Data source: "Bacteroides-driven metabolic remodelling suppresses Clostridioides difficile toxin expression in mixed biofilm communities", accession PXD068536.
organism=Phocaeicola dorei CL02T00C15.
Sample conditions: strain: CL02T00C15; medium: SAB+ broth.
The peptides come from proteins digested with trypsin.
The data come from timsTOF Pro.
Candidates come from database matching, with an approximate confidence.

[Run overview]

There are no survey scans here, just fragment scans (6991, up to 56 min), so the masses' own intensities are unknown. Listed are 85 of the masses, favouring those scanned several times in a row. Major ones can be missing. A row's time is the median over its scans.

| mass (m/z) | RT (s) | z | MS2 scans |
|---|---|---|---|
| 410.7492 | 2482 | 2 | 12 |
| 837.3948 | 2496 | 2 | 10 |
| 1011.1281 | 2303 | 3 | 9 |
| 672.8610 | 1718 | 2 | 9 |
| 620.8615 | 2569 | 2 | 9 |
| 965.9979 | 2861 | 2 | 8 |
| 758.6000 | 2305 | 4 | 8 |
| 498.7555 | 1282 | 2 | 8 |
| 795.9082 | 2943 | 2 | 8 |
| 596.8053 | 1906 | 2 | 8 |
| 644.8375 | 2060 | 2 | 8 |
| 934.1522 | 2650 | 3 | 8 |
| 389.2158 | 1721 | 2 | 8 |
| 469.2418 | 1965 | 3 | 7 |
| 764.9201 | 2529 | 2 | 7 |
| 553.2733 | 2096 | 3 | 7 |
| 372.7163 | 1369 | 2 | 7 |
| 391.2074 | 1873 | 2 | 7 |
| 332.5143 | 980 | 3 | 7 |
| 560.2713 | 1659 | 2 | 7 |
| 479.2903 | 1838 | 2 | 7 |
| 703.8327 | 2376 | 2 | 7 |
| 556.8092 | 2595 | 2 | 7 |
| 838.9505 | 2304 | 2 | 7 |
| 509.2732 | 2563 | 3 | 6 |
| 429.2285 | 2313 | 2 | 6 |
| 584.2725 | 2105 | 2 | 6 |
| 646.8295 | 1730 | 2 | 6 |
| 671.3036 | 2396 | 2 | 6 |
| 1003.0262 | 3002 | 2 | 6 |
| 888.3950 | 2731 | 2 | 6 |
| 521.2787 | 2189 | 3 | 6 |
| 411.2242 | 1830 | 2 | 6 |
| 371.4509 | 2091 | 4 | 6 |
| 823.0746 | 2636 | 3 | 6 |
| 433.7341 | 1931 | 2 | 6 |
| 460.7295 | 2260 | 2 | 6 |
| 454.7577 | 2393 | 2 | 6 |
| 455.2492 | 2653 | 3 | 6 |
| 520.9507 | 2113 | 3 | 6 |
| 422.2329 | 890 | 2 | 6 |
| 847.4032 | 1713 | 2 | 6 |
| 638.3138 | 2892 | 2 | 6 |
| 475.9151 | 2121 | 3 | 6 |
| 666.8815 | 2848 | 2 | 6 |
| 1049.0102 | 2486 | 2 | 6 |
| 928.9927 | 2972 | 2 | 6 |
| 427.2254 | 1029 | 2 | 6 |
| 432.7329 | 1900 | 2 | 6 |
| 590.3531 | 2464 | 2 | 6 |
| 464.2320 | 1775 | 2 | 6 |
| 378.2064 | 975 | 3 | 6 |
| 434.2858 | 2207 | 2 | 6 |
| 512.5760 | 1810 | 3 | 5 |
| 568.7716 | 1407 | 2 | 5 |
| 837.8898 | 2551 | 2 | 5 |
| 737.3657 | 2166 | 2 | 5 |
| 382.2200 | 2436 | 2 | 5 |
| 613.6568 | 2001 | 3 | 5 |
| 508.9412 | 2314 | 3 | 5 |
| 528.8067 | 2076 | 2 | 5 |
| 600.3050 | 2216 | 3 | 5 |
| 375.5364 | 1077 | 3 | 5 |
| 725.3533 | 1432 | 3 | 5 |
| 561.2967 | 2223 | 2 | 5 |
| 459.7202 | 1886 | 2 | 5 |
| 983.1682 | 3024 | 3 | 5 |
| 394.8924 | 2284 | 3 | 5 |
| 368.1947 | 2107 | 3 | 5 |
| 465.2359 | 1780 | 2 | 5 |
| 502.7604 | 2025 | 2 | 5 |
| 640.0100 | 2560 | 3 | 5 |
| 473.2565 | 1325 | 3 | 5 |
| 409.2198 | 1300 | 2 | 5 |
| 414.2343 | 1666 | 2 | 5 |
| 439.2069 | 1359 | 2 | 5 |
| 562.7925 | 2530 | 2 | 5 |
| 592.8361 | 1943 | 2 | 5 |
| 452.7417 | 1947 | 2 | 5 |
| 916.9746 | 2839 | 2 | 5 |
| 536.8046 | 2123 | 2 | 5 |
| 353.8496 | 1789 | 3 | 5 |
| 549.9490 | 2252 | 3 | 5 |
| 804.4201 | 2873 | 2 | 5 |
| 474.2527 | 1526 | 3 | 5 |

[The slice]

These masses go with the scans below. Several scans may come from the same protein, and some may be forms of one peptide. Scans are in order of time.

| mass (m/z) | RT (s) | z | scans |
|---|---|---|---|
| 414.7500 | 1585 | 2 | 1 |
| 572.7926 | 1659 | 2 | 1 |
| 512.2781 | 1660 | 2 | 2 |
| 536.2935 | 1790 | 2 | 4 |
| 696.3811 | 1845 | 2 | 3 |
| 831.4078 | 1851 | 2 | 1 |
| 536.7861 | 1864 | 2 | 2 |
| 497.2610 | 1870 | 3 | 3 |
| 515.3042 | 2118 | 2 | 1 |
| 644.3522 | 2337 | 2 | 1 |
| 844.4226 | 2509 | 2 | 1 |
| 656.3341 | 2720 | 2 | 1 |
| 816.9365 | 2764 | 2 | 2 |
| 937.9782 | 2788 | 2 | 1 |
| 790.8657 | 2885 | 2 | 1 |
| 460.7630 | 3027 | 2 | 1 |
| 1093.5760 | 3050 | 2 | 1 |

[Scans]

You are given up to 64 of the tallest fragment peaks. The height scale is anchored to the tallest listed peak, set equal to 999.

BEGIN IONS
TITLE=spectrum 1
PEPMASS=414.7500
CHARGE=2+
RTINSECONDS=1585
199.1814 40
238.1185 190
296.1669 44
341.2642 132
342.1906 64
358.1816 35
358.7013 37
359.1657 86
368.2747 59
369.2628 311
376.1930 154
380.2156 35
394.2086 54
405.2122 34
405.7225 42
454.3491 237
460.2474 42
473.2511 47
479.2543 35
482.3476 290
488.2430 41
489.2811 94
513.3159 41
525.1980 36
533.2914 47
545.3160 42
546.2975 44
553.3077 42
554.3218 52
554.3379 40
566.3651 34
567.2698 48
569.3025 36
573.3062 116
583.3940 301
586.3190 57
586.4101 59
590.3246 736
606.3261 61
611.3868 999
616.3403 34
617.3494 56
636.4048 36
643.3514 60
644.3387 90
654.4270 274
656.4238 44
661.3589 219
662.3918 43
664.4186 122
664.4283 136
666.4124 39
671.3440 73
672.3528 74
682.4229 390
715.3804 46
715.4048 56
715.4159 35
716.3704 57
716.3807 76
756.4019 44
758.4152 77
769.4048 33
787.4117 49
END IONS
Fragment matches: 460.25 y4; 369.26 b3; 482.35 b4; 611.39 b5; 682.42 b6; 664.42 b6-H2O; 341.26 a3; 454.35 a4; 583.39 a5
Leading candidate: RVIIEAQ (probable)
Protein: Membrane protein (CE91St7_05280, A0AA37KBU9)

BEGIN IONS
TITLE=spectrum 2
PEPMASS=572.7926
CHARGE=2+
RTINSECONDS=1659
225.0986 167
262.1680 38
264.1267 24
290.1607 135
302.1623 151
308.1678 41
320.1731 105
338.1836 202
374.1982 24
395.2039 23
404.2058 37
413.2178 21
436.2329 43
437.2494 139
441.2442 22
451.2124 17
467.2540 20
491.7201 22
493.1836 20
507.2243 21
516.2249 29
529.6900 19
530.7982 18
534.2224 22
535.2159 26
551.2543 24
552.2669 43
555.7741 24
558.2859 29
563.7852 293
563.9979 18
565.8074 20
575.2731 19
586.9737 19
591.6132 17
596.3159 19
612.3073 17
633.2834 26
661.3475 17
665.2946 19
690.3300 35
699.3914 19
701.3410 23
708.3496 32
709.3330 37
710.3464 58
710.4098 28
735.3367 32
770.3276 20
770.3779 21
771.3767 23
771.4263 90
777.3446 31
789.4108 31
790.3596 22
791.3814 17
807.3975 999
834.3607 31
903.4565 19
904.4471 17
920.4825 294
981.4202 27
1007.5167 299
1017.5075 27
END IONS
Fragment matches: 437.25 y3; 710.35 y6; 807.40 y7; 404.21 y7(2+); 920.48 y8; 1007.52 y9; 225.10 b2; 338.18 b3; 395.20 y7-H2O(2+); 903.46 y8-NH3; 320.17 b3-H2O; 690.33 b7-H2O; 563.79 p-H2O(2+); 534.22 int(PGTDY); 633.28 int(PGTDYV)
Leading candidate: HSLPGTDYVR (confident)
Protein: HDIG domain-containing protein (DWW04_20365, A0A412YV01)

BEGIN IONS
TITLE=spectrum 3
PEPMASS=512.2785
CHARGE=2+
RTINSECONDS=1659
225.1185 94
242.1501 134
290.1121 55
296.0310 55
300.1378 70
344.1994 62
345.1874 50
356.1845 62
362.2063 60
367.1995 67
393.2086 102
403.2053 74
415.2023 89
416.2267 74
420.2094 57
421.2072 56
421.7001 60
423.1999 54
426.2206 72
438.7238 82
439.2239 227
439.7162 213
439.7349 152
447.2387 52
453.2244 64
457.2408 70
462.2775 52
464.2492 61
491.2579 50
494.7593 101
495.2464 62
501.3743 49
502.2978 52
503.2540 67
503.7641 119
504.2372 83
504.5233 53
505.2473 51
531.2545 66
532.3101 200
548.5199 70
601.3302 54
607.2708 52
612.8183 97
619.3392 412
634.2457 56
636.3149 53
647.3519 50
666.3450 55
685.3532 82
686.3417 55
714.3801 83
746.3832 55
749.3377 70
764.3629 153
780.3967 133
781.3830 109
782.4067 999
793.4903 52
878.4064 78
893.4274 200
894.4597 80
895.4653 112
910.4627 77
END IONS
Fragment matches: 362.21 y3; 532.31 y5; 619.34 y6; 782.41 y7; 910.46 y8; 242.15 b2; 601.33 y6-H2O; 531.25 b5-H2O; 503.76 p-NH3(2+); 421.21 int(YSGL)
Leading candidate: LQYSGLQSK (confident)
Protein: Membrane protein (CE91St7_05280, A0AA37KBU9)

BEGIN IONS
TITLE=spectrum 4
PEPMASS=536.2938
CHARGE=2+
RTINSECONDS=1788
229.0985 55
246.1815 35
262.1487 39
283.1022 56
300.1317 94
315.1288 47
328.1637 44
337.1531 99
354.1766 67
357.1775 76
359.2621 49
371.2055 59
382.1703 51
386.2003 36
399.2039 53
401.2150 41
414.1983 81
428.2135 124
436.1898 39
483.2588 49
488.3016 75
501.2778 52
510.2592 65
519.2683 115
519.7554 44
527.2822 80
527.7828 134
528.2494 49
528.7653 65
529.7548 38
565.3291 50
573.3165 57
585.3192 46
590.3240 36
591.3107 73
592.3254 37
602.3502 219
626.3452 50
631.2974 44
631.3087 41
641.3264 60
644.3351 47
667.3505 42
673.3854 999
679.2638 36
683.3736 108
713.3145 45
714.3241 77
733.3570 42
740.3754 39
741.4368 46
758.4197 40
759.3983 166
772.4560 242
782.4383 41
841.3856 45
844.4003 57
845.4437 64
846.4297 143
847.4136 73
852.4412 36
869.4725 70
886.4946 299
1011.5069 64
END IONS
Fragment matches: 246.18 y2; 359.26 y3; 488.30 y4; 602.35 y5; 673.39 y6; 772.46 y7; 886.49 y8; 300.13 b3; 399.20 b4; 713.31 b7; 585.32 y5-NH3; 869.47 y8-NH3; 283.10 b3-NH3; 382.17 b4-NH3; 371.21 a4; 527.28 p-H2O(2+); 527.78 p-NH3(2+); 315.13 int(ANE); 328.16 int(NNV); 357.18 int(NEL); 414.20 int(VANE); 428.21 int(ANEL)
Leading candidate: ANNVANELVK (confident)
Protein: Membrane protein (CE91St7_05280, A0AA37KBU9)

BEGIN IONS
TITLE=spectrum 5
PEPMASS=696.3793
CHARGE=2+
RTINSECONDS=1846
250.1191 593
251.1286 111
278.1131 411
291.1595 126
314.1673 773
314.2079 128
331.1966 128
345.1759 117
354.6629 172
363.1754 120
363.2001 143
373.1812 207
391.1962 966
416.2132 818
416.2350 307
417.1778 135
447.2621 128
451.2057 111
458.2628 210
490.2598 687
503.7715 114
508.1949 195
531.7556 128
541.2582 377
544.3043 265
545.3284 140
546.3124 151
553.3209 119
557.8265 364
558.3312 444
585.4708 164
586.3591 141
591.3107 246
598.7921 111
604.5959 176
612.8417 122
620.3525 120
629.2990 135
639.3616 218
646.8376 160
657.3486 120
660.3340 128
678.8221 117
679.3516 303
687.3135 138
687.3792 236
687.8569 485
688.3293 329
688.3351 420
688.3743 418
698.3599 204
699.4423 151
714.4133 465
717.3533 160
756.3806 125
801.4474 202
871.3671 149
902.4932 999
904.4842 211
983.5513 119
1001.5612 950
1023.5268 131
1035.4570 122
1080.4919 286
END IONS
Fragment matches: 416.21 y4; 544.30 y5; 714.41 y7; 801.45 y8; 902.49 y9; 1001.56 y10; 557.83 y11(2+); 639.36 y12(2+); 278.11 b2; 391.20 b3; 490.26 b4; 591.31 b5; 983.55 y10-H2O; 660.33 b6-H2O; 717.35 b7-H2O; 250.12 a2; 363.20 a3; 687.38 p-H2O(2+); 314.21 int(IVT); 345.18 int(VTSG); 558.33 y11(2+) isotope
Leading candidate: NYIVTSGLKPGDK (confident)
Protein: Efflux RND transporter periplasmic adaptor subunit (GKD17_17590, A0A858XQL2)

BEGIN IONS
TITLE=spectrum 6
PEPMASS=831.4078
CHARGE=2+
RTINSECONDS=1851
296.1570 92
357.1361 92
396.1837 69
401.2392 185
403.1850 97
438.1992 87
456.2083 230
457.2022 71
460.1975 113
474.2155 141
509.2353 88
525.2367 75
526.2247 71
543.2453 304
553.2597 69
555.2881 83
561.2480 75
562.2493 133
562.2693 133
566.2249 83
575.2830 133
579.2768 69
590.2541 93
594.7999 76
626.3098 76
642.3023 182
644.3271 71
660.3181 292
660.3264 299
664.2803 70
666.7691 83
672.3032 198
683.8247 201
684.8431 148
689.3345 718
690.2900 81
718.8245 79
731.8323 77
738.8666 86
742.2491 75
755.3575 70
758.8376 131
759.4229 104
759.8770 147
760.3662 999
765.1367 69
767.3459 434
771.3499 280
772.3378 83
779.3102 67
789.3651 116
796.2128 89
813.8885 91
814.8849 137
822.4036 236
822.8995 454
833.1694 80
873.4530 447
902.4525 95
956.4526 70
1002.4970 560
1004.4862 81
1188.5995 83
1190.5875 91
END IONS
Fragment matches: 575.28 y5; 689.33 y6; 760.37 y7; 873.45 y8; 1002.50 y9; 1188.60 y11; 594.80 y11(2+); 403.19 b4; 474.22 b5; 561.25 b6; 660.32 b7; 789.37 b8; 902.45 b9; 672.30 y6-NH3; 456.21 b5-H2O; 543.25 b6-H2O; 642.30 b7-H2O; 771.35 b8-H2O; 822.40 p-H2O(2+); 822.90 p-NH3(2+)
Leading candidate: TVSDASVEIANNATNR (confident)
Protein: Carboxypeptidase-like regulatory domain-containing protein (KSU80_08280, A0AB35C400)

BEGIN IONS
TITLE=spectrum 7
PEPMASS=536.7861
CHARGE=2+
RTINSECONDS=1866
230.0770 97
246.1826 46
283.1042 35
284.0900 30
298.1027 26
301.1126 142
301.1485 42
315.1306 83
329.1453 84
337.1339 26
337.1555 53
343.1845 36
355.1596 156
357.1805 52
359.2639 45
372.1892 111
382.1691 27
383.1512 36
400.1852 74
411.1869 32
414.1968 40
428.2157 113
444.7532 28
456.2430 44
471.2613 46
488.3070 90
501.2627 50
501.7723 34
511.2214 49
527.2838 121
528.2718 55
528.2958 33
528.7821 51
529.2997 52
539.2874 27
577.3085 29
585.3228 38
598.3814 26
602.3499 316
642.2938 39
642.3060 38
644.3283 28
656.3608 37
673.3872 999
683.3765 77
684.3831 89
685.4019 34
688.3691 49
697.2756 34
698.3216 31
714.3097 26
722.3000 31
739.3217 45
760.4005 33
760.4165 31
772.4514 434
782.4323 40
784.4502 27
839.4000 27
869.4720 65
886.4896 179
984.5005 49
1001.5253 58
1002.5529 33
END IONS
Against scan 4, the neutral mass is about 0.98 Da heavier. Recurring here: that scan's y2, y3, y4, y5, y6, y7 and y8. Shifted by that mass: that scan's b3 to 301.11, b4 to 400.19, b7 to 714.31.
Fragment matches: 246.18 y2; 359.26 y3; 488.31 y4; 602.35 y5; 673.39 y6; 772.45 y7; 886.49 y8; 1001.53 y9; 501.26 y9(2+); 301.11 b3; 400.19 b4; 714.31 b7; 585.32 y5-NH3; 656.36 y6-NH3; 869.47 y8-NH3; 984.50 y9-NH3; 283.10 b3-H2O; 284.09 b3-NH3; 382.17 b4-H2O; 383.15 b4-NH3; 697.28 b7-NH3; 372.19 a4; 528.27 p-NH3(2+); 230.08 int(N(deam)N); 315.13 int(ANE); 329.15 int(N(deam)NV); 414.20 int(VANE); 428.22 int(ANEL); 456.24 int(NELV)
Leading candidate: AN(deam)NVANELVK (probable)
Protein: Membrane protein (CE91St7_05280, A0AA37KBU9)

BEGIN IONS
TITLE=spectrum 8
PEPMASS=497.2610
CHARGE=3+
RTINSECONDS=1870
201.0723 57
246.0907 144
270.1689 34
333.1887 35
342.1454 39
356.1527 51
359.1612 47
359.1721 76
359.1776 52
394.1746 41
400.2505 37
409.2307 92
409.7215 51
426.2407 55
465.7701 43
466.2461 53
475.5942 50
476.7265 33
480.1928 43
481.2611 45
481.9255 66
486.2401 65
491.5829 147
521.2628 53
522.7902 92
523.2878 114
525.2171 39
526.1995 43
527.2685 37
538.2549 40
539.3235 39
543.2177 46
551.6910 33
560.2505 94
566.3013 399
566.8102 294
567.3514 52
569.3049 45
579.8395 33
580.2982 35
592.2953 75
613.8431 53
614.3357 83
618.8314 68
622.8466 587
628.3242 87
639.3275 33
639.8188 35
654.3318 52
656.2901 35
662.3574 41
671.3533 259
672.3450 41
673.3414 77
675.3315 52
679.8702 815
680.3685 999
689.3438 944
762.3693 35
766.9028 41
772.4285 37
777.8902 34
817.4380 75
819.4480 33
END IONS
Fragment matches: 521.26 y5; 592.30 y6; 689.34 y7; 817.44 y8; 409.23 y8(2+); 465.77 y9(2+); 522.79 y10(2+); 566.30 y11(2+); 622.85 y12(2+); 679.87 y13(2+); 246.09 b2; 359.17 b3; 560.25 b5; 673.34 b6; 672.35 b13(2+); 613.84 y12-H2O(2+); 614.34 y12-NH3(2+); 671.35 y13-NH3(2+); 342.15 b3-NH3; 543.22 b5-NH3; 491.58 p-NH3(3+); 523.29 y10(2+) isotope; 680.37 y13(2+) isotope
Leading candidate: MNLSNLKPAEGSTK (confident)
Protein: Large ribosomal subunit protein uL15 (rplO, A0A076J362)

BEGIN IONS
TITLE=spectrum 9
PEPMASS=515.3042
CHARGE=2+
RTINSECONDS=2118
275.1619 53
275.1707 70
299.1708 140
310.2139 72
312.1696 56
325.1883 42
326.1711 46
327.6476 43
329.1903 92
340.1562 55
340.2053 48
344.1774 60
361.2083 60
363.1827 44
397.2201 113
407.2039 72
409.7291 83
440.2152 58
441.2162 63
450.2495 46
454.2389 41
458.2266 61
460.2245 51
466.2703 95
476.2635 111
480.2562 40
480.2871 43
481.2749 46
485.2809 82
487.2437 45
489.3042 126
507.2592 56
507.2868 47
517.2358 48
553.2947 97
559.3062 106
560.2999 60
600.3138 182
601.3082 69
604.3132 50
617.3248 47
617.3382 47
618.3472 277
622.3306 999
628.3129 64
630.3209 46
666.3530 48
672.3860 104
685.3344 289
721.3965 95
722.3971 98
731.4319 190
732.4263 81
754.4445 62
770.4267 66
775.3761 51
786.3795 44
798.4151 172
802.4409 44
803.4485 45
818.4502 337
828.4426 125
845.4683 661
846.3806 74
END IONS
Fragment matches: 275.17 y2; 489.30 y4; 618.35 y5; 731.43 y6; 845.47 y7; 299.17 b3; 828.44 y7-NH3; 458.23 int(NLET)
Leading candidate: AINLETIQK (confident)
Protein: Large ribosomal subunit protein uL15 (rplO, A0A076J362)

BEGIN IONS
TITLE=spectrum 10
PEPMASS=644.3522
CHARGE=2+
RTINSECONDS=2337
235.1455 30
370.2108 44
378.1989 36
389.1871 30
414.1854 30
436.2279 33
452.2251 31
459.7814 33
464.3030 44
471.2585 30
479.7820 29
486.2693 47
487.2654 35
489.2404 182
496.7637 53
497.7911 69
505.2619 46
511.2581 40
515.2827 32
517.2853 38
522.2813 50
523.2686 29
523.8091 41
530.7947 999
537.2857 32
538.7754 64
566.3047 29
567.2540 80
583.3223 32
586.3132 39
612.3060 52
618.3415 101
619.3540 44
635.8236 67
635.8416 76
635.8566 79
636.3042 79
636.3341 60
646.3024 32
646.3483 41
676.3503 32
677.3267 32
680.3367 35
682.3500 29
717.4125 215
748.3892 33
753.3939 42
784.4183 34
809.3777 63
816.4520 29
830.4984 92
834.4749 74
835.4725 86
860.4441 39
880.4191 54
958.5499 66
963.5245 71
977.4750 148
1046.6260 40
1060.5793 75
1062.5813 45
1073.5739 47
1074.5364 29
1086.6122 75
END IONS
Fragment matches: -
Leading candidate: not identified
Part of the spectrum fits: AMGAQLVLTEGAK, 2+, precursor 644.85. Ions: 505.26 y5; 618.34 y6; 717.41 y7; 830.50 y8; 1086.61 y11

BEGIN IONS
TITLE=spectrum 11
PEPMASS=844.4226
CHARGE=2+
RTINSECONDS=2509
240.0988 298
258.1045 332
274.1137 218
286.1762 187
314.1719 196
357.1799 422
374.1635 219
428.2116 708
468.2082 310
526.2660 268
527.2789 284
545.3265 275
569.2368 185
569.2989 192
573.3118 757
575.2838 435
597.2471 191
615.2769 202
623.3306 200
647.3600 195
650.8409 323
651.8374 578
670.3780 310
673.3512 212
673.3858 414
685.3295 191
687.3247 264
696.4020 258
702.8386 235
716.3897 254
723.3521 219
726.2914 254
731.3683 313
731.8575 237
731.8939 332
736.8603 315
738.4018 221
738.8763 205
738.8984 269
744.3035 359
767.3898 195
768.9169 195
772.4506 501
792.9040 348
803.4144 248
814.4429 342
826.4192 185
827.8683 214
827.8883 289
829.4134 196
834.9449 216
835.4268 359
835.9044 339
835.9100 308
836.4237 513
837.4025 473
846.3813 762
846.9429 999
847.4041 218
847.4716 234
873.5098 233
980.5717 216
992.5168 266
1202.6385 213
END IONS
Fragment matches: 545.33 y5; 673.39 y6; 772.45 y7; 873.51 y8; 1202.64 y11; 258.10 b2; 357.18 b3; 744.30 b6; 240.10 b2-H2O; 468.21 b4-H2O; 597.25 b5-H2O; 726.29 b6-H2O; 835.43 p-H2O(2+); 835.91 p-NH3(2+)
Leading candidate: EQVEEEATVQGILDK (confident)
Protein: Ferritin (FSA04_01370, A0A5C6LI82)

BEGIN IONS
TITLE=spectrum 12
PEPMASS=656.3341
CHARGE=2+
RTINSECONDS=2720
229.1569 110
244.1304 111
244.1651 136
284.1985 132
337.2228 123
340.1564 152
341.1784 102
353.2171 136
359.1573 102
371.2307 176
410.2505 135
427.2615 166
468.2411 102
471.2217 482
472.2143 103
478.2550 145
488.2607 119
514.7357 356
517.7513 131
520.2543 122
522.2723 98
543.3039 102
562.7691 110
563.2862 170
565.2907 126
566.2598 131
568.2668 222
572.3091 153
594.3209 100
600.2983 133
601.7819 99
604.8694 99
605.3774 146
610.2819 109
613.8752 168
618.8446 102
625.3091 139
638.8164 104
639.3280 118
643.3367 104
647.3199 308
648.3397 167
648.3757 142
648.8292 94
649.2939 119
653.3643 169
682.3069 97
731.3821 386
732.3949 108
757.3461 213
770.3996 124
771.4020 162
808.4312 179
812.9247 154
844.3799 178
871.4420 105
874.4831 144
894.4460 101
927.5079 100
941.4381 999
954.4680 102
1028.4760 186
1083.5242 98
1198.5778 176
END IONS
Fragment matches: 610.28 y5; 757.35 y6; 844.38 y7; 941.44 y8; 471.22 y8(2+); 1028.48 y9; 514.74 y9(2+); 1198.58 y11; 284.20 b3; 371.23 b4; 244.13 y2-H2O; 359.16 y3-NH3; 562.77 y10-NH3(2+); 353.22 b4-H2O; 771.40 b8-H2O; 647.32 p-H2O(2+); 566.26 int(PSFSF)
Leading candidate: IGLSPSFSFNDK (confident)
Protein: Outer membrane protein beta-barrel domain-containing protein (F2Z07_21915, A0A6L3ILD1)

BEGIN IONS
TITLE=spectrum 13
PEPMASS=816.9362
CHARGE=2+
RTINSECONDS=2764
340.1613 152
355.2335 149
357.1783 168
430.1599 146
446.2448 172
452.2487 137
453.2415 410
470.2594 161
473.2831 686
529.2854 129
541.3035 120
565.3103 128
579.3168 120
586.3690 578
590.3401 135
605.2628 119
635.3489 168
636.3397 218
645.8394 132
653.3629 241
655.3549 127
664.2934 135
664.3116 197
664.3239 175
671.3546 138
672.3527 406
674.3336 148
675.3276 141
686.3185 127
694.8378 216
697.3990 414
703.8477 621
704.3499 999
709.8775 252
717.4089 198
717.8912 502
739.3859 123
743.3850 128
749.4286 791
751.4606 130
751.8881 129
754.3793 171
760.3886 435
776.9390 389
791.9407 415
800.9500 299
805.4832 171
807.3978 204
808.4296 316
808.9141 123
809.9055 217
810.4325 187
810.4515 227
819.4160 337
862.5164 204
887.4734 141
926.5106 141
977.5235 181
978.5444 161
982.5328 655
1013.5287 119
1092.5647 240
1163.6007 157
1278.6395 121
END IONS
Fragment matches: 473.28 y4; 586.37 y5; 749.43 y6; 862.52 y7; 1092.56 y9; 1163.60 y10; 1278.64 y11; 703.85 y12(2+); 760.39 y13(2+); 355.23 b3; 470.26 b4; 541.30 b5; 694.84 y12-H2O(2+); 452.25 b4-H2O; 357.18 int(LQD); 704.35 y12(2+) isotope
Leading candidate: ILQDADDIYIQGLR (confident)
Protein: GMP synthase [glutamine-hydrolyzing] (guaA, A0A5C6L907)

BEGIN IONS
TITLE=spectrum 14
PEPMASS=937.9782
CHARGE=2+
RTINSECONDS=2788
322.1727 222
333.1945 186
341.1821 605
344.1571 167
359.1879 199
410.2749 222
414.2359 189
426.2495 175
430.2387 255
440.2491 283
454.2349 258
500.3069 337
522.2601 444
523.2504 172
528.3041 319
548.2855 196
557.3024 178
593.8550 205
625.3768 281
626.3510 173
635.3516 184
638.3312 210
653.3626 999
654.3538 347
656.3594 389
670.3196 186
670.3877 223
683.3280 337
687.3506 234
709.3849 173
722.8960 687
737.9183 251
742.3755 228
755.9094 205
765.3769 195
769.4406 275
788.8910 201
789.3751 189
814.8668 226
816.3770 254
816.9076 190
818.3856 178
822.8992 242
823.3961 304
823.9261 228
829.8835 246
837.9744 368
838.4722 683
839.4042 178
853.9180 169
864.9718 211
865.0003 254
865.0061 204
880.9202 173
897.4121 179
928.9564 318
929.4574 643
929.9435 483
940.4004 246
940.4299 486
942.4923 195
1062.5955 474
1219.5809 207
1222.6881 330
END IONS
Fragment matches: 333.19 y2; 548.29 y4; 1219.58 y10; 528.30 b5; 656.36 b6; 769.44 b7; 765.38 y13-H2O(2+); 822.90 y14-H2O(2+); 823.40 y14-NH3(2+); 500.31 a5; 928.96 p-H2O(2+); 929.46 p-NH3(2+)
Leading candidate: LVDSLQLDSENINTWK (probable)
Protein: Vitamin B12-dependent ribonucleotide reductase (FSA04_06945, A0A5C6KQG8)

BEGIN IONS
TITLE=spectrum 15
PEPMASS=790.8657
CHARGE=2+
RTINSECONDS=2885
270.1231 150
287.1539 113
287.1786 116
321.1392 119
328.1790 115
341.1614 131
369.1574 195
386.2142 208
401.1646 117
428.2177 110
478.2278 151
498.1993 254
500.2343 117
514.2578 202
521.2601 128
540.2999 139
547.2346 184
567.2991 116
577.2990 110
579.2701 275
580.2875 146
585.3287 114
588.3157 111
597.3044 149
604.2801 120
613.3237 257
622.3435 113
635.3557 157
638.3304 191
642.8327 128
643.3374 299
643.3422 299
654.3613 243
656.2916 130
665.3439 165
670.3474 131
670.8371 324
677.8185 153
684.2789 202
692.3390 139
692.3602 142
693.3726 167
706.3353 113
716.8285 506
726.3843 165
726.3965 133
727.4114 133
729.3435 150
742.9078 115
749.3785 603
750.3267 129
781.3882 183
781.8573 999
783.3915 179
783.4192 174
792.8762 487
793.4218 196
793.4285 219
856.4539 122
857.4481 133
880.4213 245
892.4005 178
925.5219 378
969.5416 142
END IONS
Fragment matches: 478.23 y4; 579.27 y5; 692.36 y6; 749.38 y7; 880.42 y8; 369.16 b3-NH3; 498.20 b4-NH3; 684.28 b5-NH3; 287.15 a2; 781.86 p-H2O(2+)
Leading candidate: QWAEWMGITTSDR (probable)
Protein: Lipoprotein (DWW04_03155, A0A412ZJN0)

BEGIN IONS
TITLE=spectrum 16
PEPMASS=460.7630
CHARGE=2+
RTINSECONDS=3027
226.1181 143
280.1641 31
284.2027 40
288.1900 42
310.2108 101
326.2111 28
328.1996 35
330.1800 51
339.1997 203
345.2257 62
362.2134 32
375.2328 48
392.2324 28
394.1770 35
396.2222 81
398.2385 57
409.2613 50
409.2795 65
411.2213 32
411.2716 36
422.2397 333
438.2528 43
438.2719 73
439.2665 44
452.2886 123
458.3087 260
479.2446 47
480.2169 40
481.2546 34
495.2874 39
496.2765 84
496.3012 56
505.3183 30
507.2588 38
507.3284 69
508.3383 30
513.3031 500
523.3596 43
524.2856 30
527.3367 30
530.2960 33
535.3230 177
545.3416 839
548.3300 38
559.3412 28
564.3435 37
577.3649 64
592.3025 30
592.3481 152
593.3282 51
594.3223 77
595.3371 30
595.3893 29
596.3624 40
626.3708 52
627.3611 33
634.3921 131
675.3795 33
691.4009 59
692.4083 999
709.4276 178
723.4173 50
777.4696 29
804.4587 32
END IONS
Fragment matches: 345.23 y3; 458.31 y4; 545.34 y5; 692.41 y6; 328.20 y3-NH3; 527.34 y5-H2O; 675.38 y6-NH3
Leading candidate: IDFSLLGR (confident)
Protein: Multidrug-efflux transporter (RVH45_14310, A0AAE4LU84)

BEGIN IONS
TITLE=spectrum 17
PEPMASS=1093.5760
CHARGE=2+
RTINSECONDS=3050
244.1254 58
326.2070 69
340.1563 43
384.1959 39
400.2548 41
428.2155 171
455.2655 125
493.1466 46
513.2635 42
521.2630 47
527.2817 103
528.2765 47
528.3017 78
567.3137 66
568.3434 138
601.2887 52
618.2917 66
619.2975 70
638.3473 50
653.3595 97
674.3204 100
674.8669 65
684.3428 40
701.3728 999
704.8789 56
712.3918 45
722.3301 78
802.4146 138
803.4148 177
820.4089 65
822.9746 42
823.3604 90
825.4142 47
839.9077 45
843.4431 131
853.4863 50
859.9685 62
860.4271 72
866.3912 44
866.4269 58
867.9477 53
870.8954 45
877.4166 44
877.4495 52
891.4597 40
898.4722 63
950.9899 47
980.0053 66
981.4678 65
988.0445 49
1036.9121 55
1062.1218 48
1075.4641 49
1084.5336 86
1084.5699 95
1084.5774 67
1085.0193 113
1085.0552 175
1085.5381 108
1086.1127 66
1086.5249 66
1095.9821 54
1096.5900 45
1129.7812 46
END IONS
Fragment matches: 701.37 y6; 802.41 y7; 455.27 b4; 568.34 b5; 712.39 b7; 843.44 b8; 684.34 y6-NH3; 898.47 y8-NH3; 638.35 b6-NH3; 825.41 b8-H2O; 1084.57 p-H2O(2+); 1085.06 p-NH3(2+)
Leading candidate: NNLIISGMGGVNTLTPPAFNR (probable)
Protein: Membrane protein (CE91St7_05280, A0AA37KBU9)

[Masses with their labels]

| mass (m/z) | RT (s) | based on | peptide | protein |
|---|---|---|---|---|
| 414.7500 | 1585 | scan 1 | RVIIEAQ | Membrane protein (A0AA37KBU9) |
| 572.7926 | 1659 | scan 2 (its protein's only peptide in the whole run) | HSLPGTDYVR | HDIG domain-containing protein (A0A412YV01) (rests on one peptide) |
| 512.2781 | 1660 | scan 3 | LQYSGLQSK | Membrane protein (A0AA37KBU9) |
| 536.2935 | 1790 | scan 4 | ANNVANELVK | Membrane protein (A0AA37KBU9) |
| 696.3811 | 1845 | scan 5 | NYIVTSGLKPGDK | Efflux RND transporter periplasmic adaptor subunit (A0A858XQL2) |
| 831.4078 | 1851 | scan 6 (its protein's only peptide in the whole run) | TVSDASVEIANNATNR | Carboxypeptidase-like regulatory domain-containing protein (A0AB35C400) (rests on one peptide) |
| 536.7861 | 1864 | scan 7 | AN(deam)NVANELVK | Membrane protein (A0AA37KBU9) |
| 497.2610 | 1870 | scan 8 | MNLSNLKPAEGSTK | rplO |
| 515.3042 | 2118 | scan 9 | AINLETIQK | rplO |
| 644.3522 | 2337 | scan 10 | no label | - |
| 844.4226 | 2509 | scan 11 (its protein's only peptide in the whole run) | EQVEEEATVQGILDK | Ferritin (A0A5C6LI82) (rests on one peptide) |
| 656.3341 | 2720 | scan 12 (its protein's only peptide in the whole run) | IGLSPSFSFNDK | Outer membrane protein beta-barrel domain-containing protein (A0A6L3ILD1) (rests on one peptide) |
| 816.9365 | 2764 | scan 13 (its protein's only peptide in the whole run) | ILQDADDIYIQGLR | guaA (rests on one peptide) |
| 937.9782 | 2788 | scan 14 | LVDSLQLDSENINTWK | Vitamin B12-dependent ribonucleotide reductase (A0A5C6KQG8) |
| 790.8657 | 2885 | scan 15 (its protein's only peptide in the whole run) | QWAEWMGITTSDR | Lipoprotein (A0A412ZJN0) (rests on one peptide) |
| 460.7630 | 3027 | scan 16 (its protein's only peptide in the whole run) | IDFSLLGR | Multidrug-efflux transporter (A0AAE4LU84) (rests on one peptide) |
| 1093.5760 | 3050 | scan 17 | NNLIISGMGGVNTLTPPAFNR | Membrane protein (A0AA37KBU9) |

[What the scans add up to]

- Scans 1, 3, 4, 7 and 17: 4 peptides of Membrane protein (CE91St7_05280, A0AA37KBU9). These scans cover residues 102-110, 359-368 and 374-401 of its 401 residues.
- Scans 8 and 9: 2 peptides of Large ribosomal subunit protein uL15 (rplO, A0A076J362). These scans cover residues 1-14 and 76-84 of its 148 residues.